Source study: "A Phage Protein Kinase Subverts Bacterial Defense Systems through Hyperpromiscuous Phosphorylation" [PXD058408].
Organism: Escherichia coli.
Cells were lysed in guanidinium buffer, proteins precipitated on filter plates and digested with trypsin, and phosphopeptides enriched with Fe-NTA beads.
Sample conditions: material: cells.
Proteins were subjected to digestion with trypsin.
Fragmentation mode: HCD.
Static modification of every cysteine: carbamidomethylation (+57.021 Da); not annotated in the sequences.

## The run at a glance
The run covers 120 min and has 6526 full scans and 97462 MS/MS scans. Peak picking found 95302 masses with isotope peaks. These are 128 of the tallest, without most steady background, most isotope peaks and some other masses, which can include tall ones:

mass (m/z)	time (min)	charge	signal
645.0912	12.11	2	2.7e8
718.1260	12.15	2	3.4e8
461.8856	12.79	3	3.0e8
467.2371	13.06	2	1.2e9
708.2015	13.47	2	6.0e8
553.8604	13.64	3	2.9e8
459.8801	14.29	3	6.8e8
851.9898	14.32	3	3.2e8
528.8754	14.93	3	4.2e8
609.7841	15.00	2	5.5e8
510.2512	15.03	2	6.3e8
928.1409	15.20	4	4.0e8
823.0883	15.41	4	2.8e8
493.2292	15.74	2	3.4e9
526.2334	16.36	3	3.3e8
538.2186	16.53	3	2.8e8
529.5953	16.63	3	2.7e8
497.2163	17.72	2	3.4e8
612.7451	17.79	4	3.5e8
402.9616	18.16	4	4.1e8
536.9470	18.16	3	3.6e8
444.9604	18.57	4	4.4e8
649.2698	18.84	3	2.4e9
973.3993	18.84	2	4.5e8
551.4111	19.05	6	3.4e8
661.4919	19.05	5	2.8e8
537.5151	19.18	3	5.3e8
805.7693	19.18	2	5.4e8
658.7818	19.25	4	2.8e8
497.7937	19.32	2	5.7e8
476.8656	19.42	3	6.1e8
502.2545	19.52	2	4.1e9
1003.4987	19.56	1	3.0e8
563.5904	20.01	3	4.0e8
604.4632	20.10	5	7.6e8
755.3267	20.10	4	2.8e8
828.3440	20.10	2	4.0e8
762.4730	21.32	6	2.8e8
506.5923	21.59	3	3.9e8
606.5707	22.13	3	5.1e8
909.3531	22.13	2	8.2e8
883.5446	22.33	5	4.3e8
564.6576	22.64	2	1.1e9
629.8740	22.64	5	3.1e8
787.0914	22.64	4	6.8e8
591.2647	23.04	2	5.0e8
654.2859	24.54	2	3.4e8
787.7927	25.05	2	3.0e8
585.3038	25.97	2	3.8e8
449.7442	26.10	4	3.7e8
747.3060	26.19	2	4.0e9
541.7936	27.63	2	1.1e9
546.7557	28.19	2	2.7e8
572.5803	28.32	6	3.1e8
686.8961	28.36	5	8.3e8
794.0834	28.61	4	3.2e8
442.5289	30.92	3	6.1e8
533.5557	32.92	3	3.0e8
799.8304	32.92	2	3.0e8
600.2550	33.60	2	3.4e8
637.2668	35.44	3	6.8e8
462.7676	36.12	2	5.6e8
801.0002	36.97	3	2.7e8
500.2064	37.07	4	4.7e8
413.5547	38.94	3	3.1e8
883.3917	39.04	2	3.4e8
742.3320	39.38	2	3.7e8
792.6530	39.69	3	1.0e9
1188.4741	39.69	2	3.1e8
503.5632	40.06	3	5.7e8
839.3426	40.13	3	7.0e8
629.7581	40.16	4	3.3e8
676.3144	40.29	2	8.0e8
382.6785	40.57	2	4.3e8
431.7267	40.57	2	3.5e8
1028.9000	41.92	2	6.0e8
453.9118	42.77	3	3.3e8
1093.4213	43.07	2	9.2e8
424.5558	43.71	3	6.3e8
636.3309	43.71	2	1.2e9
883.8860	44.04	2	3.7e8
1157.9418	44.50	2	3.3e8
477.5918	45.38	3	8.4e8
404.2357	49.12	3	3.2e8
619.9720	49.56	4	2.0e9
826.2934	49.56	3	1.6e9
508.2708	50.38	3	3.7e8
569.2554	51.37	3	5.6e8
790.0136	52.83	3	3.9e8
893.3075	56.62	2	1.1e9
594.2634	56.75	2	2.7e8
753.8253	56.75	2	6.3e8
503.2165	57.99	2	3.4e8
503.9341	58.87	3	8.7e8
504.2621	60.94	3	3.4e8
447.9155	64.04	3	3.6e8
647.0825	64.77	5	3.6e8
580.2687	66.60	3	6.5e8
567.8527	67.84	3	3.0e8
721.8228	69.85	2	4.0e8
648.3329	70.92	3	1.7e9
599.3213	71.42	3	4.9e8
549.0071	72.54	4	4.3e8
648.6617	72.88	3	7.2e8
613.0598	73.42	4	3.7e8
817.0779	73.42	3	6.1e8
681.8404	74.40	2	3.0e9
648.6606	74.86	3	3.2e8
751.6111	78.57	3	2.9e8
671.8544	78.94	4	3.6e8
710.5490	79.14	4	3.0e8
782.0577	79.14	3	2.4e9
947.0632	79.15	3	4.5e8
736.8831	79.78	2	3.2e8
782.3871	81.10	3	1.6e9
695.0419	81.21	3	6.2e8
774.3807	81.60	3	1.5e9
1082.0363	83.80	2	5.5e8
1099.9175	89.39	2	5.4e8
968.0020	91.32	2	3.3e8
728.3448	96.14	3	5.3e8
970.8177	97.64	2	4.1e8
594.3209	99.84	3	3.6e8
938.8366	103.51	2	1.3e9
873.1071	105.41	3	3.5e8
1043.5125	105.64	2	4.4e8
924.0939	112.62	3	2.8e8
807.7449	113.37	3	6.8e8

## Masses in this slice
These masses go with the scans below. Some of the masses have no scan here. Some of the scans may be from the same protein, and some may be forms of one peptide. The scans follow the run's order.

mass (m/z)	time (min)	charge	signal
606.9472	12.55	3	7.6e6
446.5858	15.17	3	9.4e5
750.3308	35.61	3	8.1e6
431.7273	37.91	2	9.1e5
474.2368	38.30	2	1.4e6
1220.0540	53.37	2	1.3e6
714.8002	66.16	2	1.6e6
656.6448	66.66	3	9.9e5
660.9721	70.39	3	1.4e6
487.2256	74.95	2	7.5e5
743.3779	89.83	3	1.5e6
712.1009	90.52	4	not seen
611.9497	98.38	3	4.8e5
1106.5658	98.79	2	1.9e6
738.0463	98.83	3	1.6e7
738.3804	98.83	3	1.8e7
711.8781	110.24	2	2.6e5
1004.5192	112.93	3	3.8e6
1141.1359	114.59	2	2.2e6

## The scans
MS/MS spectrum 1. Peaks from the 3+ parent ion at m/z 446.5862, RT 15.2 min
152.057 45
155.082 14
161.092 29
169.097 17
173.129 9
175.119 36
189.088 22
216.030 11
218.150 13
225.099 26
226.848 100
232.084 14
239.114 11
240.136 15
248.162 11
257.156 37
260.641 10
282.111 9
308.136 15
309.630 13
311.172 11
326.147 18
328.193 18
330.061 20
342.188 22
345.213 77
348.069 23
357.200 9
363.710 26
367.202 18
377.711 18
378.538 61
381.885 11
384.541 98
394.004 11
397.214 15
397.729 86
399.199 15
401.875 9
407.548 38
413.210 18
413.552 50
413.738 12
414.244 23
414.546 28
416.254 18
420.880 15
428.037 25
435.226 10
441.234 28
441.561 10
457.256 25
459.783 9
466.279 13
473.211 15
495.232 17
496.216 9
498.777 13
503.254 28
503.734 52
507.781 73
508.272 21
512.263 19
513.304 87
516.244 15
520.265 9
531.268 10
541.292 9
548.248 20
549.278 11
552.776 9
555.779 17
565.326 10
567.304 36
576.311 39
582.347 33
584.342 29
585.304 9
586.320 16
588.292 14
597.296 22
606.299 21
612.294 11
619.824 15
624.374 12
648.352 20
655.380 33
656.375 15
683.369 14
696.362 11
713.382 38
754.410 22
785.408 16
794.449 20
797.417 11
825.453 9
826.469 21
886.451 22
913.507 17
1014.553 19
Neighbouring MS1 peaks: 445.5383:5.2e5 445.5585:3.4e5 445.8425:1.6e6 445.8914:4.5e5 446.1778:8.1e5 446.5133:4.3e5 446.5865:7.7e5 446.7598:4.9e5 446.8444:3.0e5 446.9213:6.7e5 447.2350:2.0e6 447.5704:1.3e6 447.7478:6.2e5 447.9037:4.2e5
Peptide call: KKEEPAAAPAPTK
Confidence: almost certain
From: Large-conductance mechanosensitive channel (mscL, P0A743)
Assignments: 248.162 = y2; 345.213 = y3; 416.254 = y4; 513.304 = y5; 257.156 = y5^2+; 584.342 = y6; 655.380 = y7; 328.193 = y7^2+; 363.710 = y8^2+; 683.369 = b6; 342.188 = b6^2+; 754.410 = b7; 377.711 = b7^2+; 825.453 = b8; 567.304 = y6-NH3

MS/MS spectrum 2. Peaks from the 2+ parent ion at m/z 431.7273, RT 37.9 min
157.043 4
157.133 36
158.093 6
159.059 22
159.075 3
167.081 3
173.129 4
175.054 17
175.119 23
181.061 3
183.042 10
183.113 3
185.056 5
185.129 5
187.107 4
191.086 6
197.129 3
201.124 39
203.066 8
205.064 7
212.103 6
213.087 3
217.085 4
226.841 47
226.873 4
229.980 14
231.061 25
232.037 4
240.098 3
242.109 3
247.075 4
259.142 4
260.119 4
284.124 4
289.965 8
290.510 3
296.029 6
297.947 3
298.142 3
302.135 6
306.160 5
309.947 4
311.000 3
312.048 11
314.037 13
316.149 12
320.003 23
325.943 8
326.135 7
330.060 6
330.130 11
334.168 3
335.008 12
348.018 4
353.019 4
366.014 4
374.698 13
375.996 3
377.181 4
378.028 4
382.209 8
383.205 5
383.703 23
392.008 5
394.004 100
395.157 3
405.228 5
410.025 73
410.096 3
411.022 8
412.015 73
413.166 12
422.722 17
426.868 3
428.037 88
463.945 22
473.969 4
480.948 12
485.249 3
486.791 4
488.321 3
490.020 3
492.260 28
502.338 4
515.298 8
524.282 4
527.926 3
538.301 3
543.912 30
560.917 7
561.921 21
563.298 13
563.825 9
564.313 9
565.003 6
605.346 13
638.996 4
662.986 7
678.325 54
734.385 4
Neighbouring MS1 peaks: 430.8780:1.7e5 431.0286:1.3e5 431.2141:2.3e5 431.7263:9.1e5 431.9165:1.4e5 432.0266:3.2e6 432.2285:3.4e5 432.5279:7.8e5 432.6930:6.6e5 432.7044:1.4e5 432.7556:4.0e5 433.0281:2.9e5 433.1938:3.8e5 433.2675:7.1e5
Peptide call: QEISVMR
Confidence: highly likely
From: DNA-binding transcriptional activator EvgA (evgA, P0ACZ6)
Assignments: 175.119 = y1; 306.160 = y2; 405.228 = y3; 492.260 = y4; 605.346 = y5; 734.385 = y6; 158.093 = y1-NH3; 240.098 = b2-H2O; 422.722 = p-H2O^2+

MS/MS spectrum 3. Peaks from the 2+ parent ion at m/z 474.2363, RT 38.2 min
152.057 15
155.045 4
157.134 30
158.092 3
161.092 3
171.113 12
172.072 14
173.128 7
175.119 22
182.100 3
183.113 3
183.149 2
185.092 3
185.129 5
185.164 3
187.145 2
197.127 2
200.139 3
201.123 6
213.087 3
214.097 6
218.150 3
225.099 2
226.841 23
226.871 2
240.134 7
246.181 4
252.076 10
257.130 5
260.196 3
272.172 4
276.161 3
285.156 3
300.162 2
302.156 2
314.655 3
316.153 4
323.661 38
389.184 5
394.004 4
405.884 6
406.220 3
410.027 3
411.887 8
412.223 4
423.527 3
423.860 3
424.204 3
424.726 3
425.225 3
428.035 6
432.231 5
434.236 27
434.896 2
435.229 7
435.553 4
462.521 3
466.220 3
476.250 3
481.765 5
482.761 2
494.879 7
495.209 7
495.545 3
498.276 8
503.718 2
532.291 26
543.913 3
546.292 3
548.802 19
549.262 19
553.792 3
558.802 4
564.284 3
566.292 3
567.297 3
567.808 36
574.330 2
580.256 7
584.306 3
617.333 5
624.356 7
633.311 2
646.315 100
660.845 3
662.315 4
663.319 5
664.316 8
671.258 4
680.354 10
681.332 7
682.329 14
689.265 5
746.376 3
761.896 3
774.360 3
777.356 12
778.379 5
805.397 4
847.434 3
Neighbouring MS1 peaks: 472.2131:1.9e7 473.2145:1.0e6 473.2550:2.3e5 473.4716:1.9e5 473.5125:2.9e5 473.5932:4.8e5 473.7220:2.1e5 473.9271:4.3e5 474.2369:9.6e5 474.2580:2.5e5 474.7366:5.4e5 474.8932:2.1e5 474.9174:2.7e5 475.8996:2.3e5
Peptide call: GLMPDGTTR
Confidence: almost certain
From: S-(hydroxymethyl)glutathione dehydrogenase (frmA, Q8X5J4)
Assignments: 175.119 = y1; 434.236 = y4; 549.262 = y5; 646.315 = y6; 323.661 = y6^2+; 777.356 = y7; 389.184 = y7^2+; 171.113 = b2; 302.156 = b3; 158.092 = y1-NH3; 314.655 = y6-H2O^2+

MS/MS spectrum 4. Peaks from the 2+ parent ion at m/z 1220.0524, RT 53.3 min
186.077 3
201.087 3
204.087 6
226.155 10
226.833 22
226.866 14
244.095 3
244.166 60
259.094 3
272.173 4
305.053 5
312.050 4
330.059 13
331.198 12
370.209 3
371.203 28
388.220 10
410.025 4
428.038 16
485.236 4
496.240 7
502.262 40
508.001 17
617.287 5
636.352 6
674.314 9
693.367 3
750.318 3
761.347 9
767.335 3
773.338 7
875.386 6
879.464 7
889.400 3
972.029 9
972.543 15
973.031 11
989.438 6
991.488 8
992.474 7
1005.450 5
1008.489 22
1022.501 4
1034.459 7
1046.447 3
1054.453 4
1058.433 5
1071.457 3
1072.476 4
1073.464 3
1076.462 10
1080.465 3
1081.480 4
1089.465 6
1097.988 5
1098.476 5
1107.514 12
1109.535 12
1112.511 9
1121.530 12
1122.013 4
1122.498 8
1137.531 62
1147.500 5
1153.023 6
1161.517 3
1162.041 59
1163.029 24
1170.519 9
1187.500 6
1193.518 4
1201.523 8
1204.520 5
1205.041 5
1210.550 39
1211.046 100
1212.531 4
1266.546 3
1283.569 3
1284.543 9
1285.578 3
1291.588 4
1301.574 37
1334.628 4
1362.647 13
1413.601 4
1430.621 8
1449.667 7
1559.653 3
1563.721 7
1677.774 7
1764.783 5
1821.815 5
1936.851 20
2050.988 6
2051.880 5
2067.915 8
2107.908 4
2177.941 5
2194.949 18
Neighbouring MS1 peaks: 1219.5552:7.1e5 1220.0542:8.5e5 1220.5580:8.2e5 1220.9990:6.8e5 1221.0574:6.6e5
Peptide call: DVRPPAGWEEPGASNNSGDNGSPK isolated at M+1
Confidence: almost certain
From: ATP-dependent zinc metalloprotease FtsH (ftsH, P0AAI3)
Assignments: 244.166 = y2; 331.198 = y3; 388.220 = y4; 502.262 = y5; 617.287 = y6; 674.314 = y7; 761.347 = y8; 875.386 = y9; 989.438 = y10; 1076.462 = y11; 1147.500 = y12; 1204.520 = y13; 1301.574 = y14; 1430.621 = y15; 1559.653 = y16; 2067.915 = y21; 1034.459 = y21^2+; 1112.511 = y22^2+; 1162.041 = y23^2+; 371.203 = b3; 636.352 = b6; 693.367 = b7; 879.464 = b8; 1008.489 = b9; 1137.531 = b10; 1291.588 = b12; 1362.647 = b13; 1449.667 = b14; 1563.721 = b15; 1677.774 = b16; 1764.783 = b17; 1821.815 = b18; 1936.851 = b19; 2107.908 = b21; 1054.453 = b21^2+; 2194.949 = b22; 1097.988 = b22^2+; 226.155 = y2-H2O; 370.209 = y4-H2O; 485.236 = y5-NH3; 1058.433 = y11-H2O; 1187.500 = y13-NH3; 1283.569 = y14-H2O; 1284.543 = y14-NH3; 1413.601 = y15-NH3; 1153.023 = y23-H2O^2+; 2177.941 = b22-NH3; 1089.465 = b22-NH3^2+; 1109.535 = a10; 1210.550 = p-H2O^2+; 1211.046 = p-NH3^2+; 259.094 = internal EE

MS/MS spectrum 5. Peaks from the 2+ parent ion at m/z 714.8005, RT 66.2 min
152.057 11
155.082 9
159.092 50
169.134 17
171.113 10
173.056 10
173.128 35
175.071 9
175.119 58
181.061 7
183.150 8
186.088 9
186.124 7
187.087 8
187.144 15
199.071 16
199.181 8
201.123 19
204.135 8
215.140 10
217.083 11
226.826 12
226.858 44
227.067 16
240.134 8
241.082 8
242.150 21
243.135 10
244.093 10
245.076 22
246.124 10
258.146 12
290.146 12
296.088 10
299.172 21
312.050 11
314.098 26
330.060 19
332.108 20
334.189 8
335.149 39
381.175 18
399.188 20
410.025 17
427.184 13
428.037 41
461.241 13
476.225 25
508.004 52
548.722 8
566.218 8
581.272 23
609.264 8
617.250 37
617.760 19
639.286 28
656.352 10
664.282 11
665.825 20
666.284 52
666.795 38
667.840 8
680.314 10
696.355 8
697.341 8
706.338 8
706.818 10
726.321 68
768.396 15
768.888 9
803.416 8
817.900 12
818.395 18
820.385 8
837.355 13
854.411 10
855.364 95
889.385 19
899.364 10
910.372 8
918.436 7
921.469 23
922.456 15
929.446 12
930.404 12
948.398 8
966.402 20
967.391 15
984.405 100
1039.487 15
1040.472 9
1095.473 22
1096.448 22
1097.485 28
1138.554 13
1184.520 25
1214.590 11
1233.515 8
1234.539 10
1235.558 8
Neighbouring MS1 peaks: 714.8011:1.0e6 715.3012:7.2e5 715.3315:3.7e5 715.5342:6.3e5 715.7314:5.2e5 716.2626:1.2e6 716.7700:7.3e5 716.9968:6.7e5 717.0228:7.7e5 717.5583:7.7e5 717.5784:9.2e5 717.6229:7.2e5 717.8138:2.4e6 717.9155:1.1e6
Peptide call: EDSLEESYWDR
Confidence: almost certain
From: Guanosine-inosine kinase (gsk, P0AEW8)
Assignments: 175.119 = y1; 290.146 = y2; 476.225 = y3; 639.286 = y4; 726.321 = y5; 855.364 = y6; 984.405 = y7; 1097.485 = y8; 1184.520 = y9; 245.076 = b2; 332.108 = b3; 837.355 = y6-H2O; 966.402 = y7-H2O; 227.067 = b2-H2O; 314.098 = b3-H2O; 427.184 = b4-H2O; 217.083 = a2; 159.092 = imm W

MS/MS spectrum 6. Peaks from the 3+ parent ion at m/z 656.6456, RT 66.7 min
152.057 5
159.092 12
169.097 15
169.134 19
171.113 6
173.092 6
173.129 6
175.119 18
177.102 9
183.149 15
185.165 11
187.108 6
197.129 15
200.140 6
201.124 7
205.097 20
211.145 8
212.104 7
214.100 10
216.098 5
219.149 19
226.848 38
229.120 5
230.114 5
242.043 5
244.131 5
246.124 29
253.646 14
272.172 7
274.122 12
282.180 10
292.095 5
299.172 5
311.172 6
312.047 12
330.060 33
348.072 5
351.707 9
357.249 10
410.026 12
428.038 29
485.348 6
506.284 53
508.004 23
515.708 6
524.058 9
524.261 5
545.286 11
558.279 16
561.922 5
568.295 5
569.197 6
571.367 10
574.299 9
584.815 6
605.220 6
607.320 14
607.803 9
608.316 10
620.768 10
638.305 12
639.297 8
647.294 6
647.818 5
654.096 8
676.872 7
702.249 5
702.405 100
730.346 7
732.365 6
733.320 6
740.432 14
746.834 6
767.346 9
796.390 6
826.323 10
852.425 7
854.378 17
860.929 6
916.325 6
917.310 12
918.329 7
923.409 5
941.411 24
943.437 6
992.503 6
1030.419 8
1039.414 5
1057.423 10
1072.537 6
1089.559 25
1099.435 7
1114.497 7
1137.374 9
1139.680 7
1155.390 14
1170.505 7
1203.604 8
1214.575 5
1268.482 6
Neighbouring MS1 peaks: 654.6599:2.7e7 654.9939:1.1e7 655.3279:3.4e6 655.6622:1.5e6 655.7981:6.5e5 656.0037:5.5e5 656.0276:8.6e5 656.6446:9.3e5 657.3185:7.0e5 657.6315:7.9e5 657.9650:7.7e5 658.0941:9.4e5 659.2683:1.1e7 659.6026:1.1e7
Peptide call: FGATDCINPNDYDKPIK
Confidence: highly likely
From: S-(hydroxymethyl)glutathione dehydrogenase (frmA, Q8X5J4)
Assignments: 357.249 = y3; 485.348 = y4; 992.503 = y8; 1089.559 = y9; 545.286 = y9^2+; 1203.604 = y10; 796.390 = y13^2+; 205.097 = b2; 1072.537 = y9-NH3; 730.346 = y12-NH3^2+; 177.102 = a2

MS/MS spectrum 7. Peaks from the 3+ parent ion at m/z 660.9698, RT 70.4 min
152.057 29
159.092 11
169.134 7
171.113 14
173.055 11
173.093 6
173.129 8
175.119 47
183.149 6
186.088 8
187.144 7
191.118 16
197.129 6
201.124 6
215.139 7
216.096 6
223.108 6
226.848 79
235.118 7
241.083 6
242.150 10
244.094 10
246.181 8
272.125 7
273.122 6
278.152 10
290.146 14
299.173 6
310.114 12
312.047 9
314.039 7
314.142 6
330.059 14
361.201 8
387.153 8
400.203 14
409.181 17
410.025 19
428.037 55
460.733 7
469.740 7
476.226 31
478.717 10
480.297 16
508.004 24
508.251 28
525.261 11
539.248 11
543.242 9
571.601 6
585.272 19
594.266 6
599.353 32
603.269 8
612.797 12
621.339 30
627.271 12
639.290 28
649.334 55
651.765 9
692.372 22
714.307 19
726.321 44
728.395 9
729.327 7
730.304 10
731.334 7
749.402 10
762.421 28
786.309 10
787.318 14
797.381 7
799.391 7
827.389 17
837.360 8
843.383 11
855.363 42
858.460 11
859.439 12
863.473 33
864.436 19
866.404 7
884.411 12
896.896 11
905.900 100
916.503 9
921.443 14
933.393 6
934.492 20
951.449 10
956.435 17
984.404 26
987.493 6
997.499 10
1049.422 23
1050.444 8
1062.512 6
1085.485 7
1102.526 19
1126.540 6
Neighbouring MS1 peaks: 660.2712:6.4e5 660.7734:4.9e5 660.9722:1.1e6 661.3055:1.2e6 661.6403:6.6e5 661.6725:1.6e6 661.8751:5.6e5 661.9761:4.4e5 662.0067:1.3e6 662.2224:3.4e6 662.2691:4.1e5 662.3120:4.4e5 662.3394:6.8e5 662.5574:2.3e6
Relative to scan 5, the neutral mass is about 552.30 Da heavier. Recurring here: that scan's y1, y2, y3, y4, y5, y6 and y7. Moved by the same mass: that scan's b2 to 797.381 (b7 here), b3 to 884.411 (b8 here).
Peptide call: GLPEREDSLEESYWDR
Confidence: almost certain
From: Guanosine-inosine kinase (gsk, P0AEW8)
Assignments: 175.119 = y1; 290.146 = y2; 476.226 = y3; 639.290 = y4; 726.321 = y5; 855.363 = y6; 984.404 = y7; 905.900 = y14^2+; 171.113 = b2; 797.381 = b7; 884.411 = b8; 997.499 = b9; 1126.540 = b10; 273.122 = y2-NH3; 837.360 = y6-H2O; 896.896 = y14-H2O^2+; 866.404 = b8-H2O; 627.271 = internal PERED; 714.307 = internal PEREDS; 159.092 = imm W

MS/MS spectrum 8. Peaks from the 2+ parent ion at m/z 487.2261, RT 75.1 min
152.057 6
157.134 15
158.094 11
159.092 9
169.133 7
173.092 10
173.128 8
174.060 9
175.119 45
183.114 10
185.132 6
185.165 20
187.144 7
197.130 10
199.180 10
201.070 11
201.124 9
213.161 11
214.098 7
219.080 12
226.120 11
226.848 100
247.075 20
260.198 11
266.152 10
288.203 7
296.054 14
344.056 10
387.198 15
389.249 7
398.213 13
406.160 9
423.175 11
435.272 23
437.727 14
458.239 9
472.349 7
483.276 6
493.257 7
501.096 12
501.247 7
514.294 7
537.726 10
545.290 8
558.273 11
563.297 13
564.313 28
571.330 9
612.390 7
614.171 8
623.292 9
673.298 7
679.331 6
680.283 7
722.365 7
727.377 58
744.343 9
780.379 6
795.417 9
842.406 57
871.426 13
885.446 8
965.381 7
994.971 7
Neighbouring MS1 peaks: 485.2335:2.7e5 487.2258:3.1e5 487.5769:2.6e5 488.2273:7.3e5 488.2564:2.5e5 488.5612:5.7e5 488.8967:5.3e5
Peptide call: MDYEFLR
Confidence: almost certain
From: UPF0231 protein YacL (yacL, P0A8E6)
Assignments: 175.119 = y1; 288.203 = y2; 435.272 = y3; 564.313 = y4; 727.377 = y5; 842.406 = y6; 247.075 = b2; 158.094 = y1-NH3; 219.080 = a2

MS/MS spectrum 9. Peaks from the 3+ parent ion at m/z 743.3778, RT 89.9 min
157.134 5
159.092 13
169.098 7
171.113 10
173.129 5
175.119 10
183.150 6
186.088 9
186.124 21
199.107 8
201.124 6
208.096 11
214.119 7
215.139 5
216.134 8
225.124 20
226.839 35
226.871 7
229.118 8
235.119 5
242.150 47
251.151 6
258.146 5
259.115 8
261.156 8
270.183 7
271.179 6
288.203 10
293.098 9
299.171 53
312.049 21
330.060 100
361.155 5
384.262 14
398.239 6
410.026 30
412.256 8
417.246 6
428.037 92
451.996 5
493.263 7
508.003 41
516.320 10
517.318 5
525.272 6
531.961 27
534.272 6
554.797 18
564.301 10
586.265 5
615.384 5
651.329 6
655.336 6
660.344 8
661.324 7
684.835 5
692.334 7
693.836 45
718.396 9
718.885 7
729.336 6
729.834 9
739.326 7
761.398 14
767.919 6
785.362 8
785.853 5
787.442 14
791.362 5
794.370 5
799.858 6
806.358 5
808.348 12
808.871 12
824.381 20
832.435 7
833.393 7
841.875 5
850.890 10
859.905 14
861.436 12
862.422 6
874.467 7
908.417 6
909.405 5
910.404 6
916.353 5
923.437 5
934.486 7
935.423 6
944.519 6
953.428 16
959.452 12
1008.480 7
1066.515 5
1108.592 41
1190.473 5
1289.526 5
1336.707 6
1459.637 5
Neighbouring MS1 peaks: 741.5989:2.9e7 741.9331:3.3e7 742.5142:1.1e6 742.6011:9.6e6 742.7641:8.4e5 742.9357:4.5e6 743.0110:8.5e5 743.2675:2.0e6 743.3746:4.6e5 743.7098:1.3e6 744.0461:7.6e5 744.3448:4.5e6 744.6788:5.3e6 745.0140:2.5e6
Peptide call: NVM(ox)GFEVVEVPHLTAGGAGTAR
Confidence: highly likely
Assignments: 175.119 = y1; 660.344 = y8; 761.398 = y9; 874.467 = y10; 1108.592 = y12; 554.797 = y12^2+; 1336.707 = y14; 718.396 = y15^2+; 767.919 = y16^2+; 832.435 = y17^2+; 934.486 = y19^2+; 214.119 = b2; 361.155 = b3; 186.124 = a2

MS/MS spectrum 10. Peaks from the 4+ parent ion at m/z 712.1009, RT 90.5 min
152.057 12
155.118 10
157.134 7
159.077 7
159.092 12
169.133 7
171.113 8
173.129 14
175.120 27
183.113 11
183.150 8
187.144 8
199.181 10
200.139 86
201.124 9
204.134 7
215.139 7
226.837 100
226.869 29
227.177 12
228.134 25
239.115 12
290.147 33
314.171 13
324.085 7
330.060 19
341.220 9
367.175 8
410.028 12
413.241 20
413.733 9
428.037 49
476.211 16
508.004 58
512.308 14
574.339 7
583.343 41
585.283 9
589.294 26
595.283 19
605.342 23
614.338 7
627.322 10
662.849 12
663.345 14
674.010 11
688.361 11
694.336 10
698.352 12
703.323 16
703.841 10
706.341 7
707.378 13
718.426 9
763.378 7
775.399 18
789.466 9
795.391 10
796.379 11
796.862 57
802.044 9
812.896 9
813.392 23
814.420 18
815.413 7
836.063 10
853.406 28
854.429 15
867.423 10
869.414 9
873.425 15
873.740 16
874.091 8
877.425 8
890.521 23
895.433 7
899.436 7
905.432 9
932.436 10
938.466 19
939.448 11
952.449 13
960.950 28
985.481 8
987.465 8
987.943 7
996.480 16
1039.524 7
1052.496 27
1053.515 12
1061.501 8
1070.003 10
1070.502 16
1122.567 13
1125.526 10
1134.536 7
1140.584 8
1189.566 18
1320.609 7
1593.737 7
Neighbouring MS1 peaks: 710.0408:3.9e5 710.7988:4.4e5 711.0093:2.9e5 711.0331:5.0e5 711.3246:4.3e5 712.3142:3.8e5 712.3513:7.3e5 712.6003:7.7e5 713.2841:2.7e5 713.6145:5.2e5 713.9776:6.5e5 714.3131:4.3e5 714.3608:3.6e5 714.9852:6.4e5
Peptide call: NLITHQFAGGTIGNTMHNYSVLADDR
Confidence: almost certain
From: Guanosine-inosine kinase (gsk, P0AEW8)
Assignments: 175.120 = y1; 290.147 = y2; 476.211 = y4; 589.294 = y5; 688.361 = y6; 775.399 = y7; 938.466 = y8; 1052.496 = y9; 1189.566 = y10; 595.283 = y10^2+; 1320.609 = y11; 796.862 = y14^2+; 853.406 = y15^2+; 932.436 = y17^2+; 960.950 = y18^2+; 996.480 = y19^2+; 1070.003 = y20^2+; 802.044 = y22^3+; 873.425 = y24^3+; 228.134 = b2; 341.220 = b3; 707.378 = b6; 1039.524 = b10; 1140.584 = b11; 763.378 = b15^2+; 814.420 = b23^3+; 952.449 = y18-NH3^2+; 987.465 = y19-H2O^2+; 987.943 = y19-NH3^2+; 1061.501 = y20-NH3^2+; 1125.526 = y21-NH3^2+; 1122.567 = b11-H2O; 1070.502 = b20-H2O^2+; 200.139 = a2; 159.077 = internal GT; 171.113 = internal IG; 187.144 = internal IT-CO; 199.181 = internal LI-CO; 215.139 = internal IT; 227.177 = internal LI; 239.115 = internal TH; 367.175 = internal THQ

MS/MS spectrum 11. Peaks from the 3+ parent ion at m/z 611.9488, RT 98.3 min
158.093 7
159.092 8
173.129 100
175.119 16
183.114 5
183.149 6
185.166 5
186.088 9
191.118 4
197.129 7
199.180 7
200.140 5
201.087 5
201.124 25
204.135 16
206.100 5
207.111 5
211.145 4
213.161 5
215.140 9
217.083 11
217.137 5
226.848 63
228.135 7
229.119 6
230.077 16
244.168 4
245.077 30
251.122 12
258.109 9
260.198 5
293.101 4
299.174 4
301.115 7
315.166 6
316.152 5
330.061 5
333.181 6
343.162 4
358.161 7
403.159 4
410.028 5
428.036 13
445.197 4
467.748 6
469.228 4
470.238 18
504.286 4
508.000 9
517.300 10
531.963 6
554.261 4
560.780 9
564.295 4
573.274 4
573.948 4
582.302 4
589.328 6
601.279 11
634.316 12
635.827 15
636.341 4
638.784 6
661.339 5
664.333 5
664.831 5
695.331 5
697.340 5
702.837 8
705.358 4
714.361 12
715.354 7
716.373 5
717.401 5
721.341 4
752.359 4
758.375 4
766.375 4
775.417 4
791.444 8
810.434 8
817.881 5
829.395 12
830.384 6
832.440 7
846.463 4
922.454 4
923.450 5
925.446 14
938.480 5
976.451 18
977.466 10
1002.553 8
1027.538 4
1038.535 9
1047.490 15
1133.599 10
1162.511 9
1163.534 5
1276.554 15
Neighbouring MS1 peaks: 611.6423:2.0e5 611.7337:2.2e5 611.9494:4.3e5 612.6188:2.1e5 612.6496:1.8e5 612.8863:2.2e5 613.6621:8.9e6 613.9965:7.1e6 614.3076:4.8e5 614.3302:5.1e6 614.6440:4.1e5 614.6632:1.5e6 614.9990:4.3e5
Peptide call: SLDEINDAFDLMHEGK
Confidence: almost certain
From: S-(hydroxymethyl)glutathione dehydrogenase (frmA, Q8X5J4)
Assignments: 204.135 = y2; 333.181 = y3; 470.238 = y4; 601.279 = y5; 714.361 = y6; 829.395 = y7; 976.451 = y8; 1047.490 = y9; 1162.511 = y10; 1276.554 = y11; 638.784 = y11^2+; 695.331 = y12^2+; 201.124 = b2; 316.152 = b3; 445.197 = b4; 315.166 = y3-H2O; 697.340 = y6-NH3; 183.114 = b2-H2O; 173.129 = a2; 301.115 = internal NDA; 343.162 = internal IND; 358.161 = internal LDE

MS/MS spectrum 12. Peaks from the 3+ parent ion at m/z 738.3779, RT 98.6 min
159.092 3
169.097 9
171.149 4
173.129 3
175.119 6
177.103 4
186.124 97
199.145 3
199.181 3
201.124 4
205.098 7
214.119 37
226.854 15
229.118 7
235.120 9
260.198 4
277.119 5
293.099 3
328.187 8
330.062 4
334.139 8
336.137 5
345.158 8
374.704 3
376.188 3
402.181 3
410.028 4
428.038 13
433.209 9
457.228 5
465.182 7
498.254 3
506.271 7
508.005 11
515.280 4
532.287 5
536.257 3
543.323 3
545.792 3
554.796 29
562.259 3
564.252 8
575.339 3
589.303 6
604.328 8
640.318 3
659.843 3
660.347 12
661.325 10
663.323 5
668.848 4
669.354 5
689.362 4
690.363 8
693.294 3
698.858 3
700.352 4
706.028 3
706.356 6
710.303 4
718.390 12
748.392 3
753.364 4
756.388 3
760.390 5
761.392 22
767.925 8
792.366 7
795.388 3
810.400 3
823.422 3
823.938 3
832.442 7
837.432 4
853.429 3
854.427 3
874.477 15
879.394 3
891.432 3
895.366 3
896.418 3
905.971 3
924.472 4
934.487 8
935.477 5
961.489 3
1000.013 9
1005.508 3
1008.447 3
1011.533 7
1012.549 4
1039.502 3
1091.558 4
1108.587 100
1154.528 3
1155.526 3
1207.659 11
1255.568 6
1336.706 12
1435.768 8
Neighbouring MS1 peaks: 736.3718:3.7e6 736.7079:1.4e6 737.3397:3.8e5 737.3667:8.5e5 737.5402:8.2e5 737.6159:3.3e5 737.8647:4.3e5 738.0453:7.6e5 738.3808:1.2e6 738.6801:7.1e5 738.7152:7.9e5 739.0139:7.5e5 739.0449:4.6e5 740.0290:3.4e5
Peptide call: NVMGFEVVEVPHLTAGGAGTAR isolated at M+1
Confidence: almost certain
Assignments: 175.119 = y1; 532.287 = y6; 589.303 = y7; 660.347 = y8; 761.392 = y9; 874.477 = y10; 1011.533 = y11; 506.271 = y11^2+; 1108.587 = y12; 554.796 = y12^2+; 1207.659 = y13; 604.328 = y13^2+; 1336.706 = y14; 668.848 = y14^2+; 1435.768 = y15; 718.390 = y15^2+; 767.925 = y16^2+; 832.442 = y17^2+; 905.971 = y18^2+; 934.487 = y19^2+; 1000.013 = y20^2+; 214.119 = b2; 345.158 = b3; 402.181 = b4; 1091.558 = y12-NH3; 545.792 = y12-H2O^2+; 659.843 = y14-H2O^2+; 823.938 = y17-NH3^2+; 661.325 = b12-NH3^2+; 924.472 = b19-H2O^2+; 186.124 = a2; 171.149 = internal VV-CO; 177.103 = internal GF-CO; 199.145 = internal VV; 201.124 = internal EV-CO; 205.098 = internal GF; 229.118 = internal EV; 235.120 = internal PH; 277.119 = internal FE; 328.187 = internal EVV; 334.139 = internal GFE; 336.137 = internal MGF; 376.188 = internal FEV; 433.209 = internal GFEV; 457.228 = internal EVVE; 465.182 = internal MGFE; 669.354 = y14^2+ M+1

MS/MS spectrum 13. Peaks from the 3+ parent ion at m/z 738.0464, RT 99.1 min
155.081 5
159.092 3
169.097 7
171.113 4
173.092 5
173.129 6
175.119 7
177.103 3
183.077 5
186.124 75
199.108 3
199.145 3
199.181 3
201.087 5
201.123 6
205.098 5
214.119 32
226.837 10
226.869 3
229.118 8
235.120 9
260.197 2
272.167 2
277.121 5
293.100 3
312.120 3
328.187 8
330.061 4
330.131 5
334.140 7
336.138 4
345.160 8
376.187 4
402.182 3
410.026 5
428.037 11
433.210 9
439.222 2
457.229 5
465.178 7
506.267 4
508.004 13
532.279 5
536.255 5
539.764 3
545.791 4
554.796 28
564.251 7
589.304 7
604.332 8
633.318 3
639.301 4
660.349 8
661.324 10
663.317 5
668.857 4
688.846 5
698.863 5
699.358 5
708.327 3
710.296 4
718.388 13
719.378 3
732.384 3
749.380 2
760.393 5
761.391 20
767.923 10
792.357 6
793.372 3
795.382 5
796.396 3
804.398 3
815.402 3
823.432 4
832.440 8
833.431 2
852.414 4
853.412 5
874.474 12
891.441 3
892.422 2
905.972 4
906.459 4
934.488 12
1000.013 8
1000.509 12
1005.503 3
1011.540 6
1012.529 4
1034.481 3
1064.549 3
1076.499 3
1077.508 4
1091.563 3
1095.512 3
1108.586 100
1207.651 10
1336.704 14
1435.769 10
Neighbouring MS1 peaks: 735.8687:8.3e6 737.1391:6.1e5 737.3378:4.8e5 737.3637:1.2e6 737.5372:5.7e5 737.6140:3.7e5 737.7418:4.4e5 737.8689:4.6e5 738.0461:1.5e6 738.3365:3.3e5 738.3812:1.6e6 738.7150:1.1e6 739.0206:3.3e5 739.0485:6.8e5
Against scan 9, the neutral mass is about 15.99 Da lighter. Recurring here: that scan's y10, y12, y12^2+, y14, y15^2+, y16^2+, y17^2+ and y19^2+. Shifted by that mass: scan 9's b3 to 345.160.
Peptide call: NVMGFEVVEVPHLTAGGAGTAR
Confidence: almost certain
Assignments: 175.119 = y1; 532.279 = y6; 589.304 = y7; 660.349 = y8; 761.391 = y9; 874.474 = y10; 1011.540 = y11; 506.267 = y11^2+; 1108.586 = y12; 554.796 = y12^2+; 1207.651 = y13; 604.332 = y13^2+; 1336.704 = y14; 668.857 = y14^2+; 1435.769 = y15; 718.388 = y15^2+; 767.923 = y16^2+; 832.440 = y17^2+; 905.972 = y18^2+; 934.488 = y19^2+; 1000.013 = y20^2+; 214.119 = b2; 345.160 = b3; 402.182 = b4; 1091.563 = y12-NH3; 545.791 = y12-H2O^2+; 823.432 = y17-H2O^2+; 661.324 = b12-NH3^2+; 186.124 = a2; 155.081 = internal TA-H2O; 173.092 = internal TA; 177.103 = internal GF-CO; 199.145 = internal VV; 201.123 = internal EV-CO; 205.098 = internal GF; 229.118 = internal EV; 235.120 = internal PH; 277.121 = internal FE; 328.187 = internal EVV; 334.140 = internal GFE; 336.138 = internal MGF; 376.187 = internal FEV; 433.210 = internal GFEV; 457.229 = internal EVVE; 465.178 = internal MGFE; 1000.509 = y20^2+ M+1

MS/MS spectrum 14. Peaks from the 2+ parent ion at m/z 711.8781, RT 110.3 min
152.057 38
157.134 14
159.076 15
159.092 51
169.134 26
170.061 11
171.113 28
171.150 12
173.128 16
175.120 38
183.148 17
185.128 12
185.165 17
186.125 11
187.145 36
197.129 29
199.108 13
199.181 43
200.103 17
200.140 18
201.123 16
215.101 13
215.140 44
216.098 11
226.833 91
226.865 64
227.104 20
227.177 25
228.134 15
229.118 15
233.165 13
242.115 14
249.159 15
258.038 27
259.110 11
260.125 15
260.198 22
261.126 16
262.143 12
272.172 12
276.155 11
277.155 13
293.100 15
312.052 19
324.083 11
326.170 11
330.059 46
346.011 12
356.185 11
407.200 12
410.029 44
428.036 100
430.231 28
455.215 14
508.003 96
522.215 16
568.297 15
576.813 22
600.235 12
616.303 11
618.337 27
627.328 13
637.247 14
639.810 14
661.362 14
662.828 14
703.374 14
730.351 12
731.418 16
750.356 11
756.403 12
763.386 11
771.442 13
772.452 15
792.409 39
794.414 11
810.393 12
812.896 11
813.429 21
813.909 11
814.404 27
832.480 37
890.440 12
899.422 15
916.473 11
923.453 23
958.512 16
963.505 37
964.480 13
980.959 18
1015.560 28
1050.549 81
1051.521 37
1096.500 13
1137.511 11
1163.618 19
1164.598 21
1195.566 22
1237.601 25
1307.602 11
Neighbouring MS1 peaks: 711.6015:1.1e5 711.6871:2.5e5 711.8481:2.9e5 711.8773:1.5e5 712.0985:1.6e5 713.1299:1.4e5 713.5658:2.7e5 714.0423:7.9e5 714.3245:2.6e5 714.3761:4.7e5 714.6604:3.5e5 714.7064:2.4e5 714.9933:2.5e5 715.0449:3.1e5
Peptide call: TGTLSMTIQAMLR
Confidence: highly likely
From: Glycerol-3-phosphate acyltransferase (plsB, P58130)
Assignments: 175.120 = y1; 618.337 = y5; 731.418 = y6; 832.480 = y7; 963.505 = y8; 1050.549 = y9; 1163.618 = y10; 661.362 = y12^2+; 159.076 = b2; 260.125 = b3; 242.115 = b3-H2O; 703.374 = p-NH3^2+

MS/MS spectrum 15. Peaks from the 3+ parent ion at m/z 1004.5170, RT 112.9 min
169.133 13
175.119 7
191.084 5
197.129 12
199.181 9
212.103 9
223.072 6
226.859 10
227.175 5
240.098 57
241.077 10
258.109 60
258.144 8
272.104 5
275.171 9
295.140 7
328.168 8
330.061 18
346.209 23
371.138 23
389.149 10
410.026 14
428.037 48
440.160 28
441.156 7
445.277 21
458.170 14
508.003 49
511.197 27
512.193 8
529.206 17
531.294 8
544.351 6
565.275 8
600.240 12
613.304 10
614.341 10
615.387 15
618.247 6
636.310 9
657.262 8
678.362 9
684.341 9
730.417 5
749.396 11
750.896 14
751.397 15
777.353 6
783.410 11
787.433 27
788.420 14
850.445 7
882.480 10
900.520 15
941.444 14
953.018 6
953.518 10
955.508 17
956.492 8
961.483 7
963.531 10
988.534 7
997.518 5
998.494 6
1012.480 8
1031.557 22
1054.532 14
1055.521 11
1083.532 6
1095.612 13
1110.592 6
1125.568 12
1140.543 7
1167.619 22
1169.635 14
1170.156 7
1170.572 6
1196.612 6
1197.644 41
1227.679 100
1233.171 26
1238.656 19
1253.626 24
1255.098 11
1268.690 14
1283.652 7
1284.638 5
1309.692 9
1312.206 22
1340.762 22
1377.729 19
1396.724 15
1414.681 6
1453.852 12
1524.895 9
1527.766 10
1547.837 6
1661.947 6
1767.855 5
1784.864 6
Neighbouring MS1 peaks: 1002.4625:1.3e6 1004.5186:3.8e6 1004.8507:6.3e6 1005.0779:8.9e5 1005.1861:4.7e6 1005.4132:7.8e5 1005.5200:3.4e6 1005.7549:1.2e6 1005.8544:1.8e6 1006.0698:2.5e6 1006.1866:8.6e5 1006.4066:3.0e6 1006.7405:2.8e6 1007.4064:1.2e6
Peptide call: EQMSAAGFTLAGADHAIIPVMLGDAVVAQK
Confidence: almost certain
From: 2-amino-3-ketobutyrate coenzyme A ligase (kbl, P0AB78)
Assignments: 275.171 = y2; 346.209 = y3; 445.277 = y4; 544.351 = y5; 615.387 = y6; 730.417 = y7; 787.433 = y8; 900.520 = y9; 1031.557 = y10; 1227.679 = y12; 614.341 = y12^2+; 1340.762 = y13; 1453.852 = y14; 1524.895 = y15; 1661.947 = y16; 953.018 = y19^2+; 988.534 = y20^2+; 1095.612 = y22^2+; 1197.644 = y24^2+; 1233.171 = y25^2+; 1268.690 = y26^2+; 1312.206 = y27^2+; 1377.729 = y28^2+; 258.109 = b2; 389.149 = b3; 618.247 = b6; 1784.864 = b18; 258.144 = y2-NH3; 240.098 = b2-H2O; 241.077 = b2-NH3; 371.138 = b3-H2O; 458.170 = b4-H2O; 529.206 = b5-H2O; 600.240 = b6-H2O; 657.262 = b7-H2O; 1767.855 = b18-NH3; 169.133 = internal PV-CO; 197.129 = internal PV; 199.181 = internal II-CO; 227.175 = internal II; 328.168 = internal PVM; 613.304 = internal PVMLGD; 953.518 = y19^2+ M+1

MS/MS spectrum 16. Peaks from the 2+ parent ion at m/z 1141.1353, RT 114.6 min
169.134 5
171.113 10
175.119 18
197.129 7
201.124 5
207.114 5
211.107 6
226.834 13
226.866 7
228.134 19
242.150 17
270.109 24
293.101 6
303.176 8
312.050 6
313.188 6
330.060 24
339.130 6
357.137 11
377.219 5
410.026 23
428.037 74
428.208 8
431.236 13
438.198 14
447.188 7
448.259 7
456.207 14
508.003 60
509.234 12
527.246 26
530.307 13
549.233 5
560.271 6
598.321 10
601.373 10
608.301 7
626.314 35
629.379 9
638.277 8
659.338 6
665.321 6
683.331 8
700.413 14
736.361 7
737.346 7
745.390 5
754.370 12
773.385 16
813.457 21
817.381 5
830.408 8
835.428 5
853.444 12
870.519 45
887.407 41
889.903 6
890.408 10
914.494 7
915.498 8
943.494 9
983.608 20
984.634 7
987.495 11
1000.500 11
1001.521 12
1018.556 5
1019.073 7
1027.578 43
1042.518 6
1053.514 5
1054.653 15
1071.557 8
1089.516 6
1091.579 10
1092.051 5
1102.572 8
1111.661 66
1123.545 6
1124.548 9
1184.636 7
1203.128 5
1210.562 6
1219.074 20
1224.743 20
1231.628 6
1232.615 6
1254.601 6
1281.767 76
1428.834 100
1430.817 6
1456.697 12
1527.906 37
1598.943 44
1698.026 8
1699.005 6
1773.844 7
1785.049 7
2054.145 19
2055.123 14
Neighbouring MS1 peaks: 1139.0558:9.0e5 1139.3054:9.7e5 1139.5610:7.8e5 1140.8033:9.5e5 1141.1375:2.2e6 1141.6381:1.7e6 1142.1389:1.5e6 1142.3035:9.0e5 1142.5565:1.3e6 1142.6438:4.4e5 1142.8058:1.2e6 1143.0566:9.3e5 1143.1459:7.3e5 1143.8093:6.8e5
Peptide call: VQPGDSVAVFGLGAIGLAVVQGAR
Confidence: almost certain
From: S-(hydroxymethyl)glutathione dehydrogenase (frmA, Q8X5J4)
Assignments: 175.119 = y1; 303.176 = y3; 431.236 = y4; 530.307 = y5; 629.379 = y6; 700.413 = y7; 870.519 = y9; 983.608 = y10; 1054.653 = y11; 1111.661 = y12; 1224.743 = y13; 1281.767 = y14; 1428.834 = y15; 1527.906 = y16; 1598.943 = y17; 1698.026 = y18; 1785.049 = y19; 2054.145 = y22; 1027.578 = y22^2+; 228.134 = b2; 683.331 = b7; 754.370 = b8; 853.444 = b9; 1000.500 = b10; 1018.556 = y22-H2O^2+; 1019.073 = y22-NH3^2+; 211.107 = b2-NH3; 665.321 = b7-H2O; 736.361 = b8-H2O; 737.346 = b8-NH3; 835.428 = b9-H2O; 171.113 = internal VA; 242.150 = internal LGA; 270.109 = internal PGD; 456.207 = internal PGDSV; 527.246 = internal PGDSVA

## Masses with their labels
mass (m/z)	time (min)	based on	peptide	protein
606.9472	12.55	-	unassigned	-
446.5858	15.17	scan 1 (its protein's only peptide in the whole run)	KKEEPAAAPAPTK	mscL (rests on one peptide)
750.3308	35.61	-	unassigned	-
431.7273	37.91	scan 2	QEISVMR	evgA
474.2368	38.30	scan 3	GLMPDGTTR	frmA
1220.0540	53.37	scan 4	DVRPPAGWEEPGASNNSGDNGSPK isolated at M+1	ftsH
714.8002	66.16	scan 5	EDSLEESYWDR	gsk
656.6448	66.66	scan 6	FGATDCINPNDYDKPIK	frmA
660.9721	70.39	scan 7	GLPEREDSLEESYWDR	gsk
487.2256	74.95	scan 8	MDYEFLR	yacL
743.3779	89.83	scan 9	NVM(ox)GFEVVEVPHLTAGGAGTAR	-
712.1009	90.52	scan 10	NLITHQFAGGTIGNTMHNYSVLADDR	gsk
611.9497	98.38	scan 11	SLDEINDAFDLMHEGK	frmA
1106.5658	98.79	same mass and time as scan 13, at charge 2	NVMGFEVVEVPHLTAGGAGTAR	-
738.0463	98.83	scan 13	NVMGFEVVEVPHLTAGGAGTAR	-
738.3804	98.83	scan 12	NVMGFEVVEVPHLTAGGAGTAR isolated at M+1	-
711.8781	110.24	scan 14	TGTLSMTIQAMLR	plsB
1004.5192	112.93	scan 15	EQMSAAGFTLAGADHAIIPVMLGDAVVAQK	kbl
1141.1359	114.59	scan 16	VQPGDSVAVFGLGAIGLAVVQGAR	frmA

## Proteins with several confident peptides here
- Scans 3, 6, 11 and 16: 4 peptides of S-(hydroxymethyl)glutathione dehydrogenase (frmA, Q8X5J4). These scans cover residues 116-124, 184-207, 230-246 and 346-361 of its 369 residues.
- Scans 5, 7 and 10: 3 peptides of Guanosine-inosine kinase (gsk, P0AEW8). These scans cover residues 84-109 and 419-434 of its 434 residues.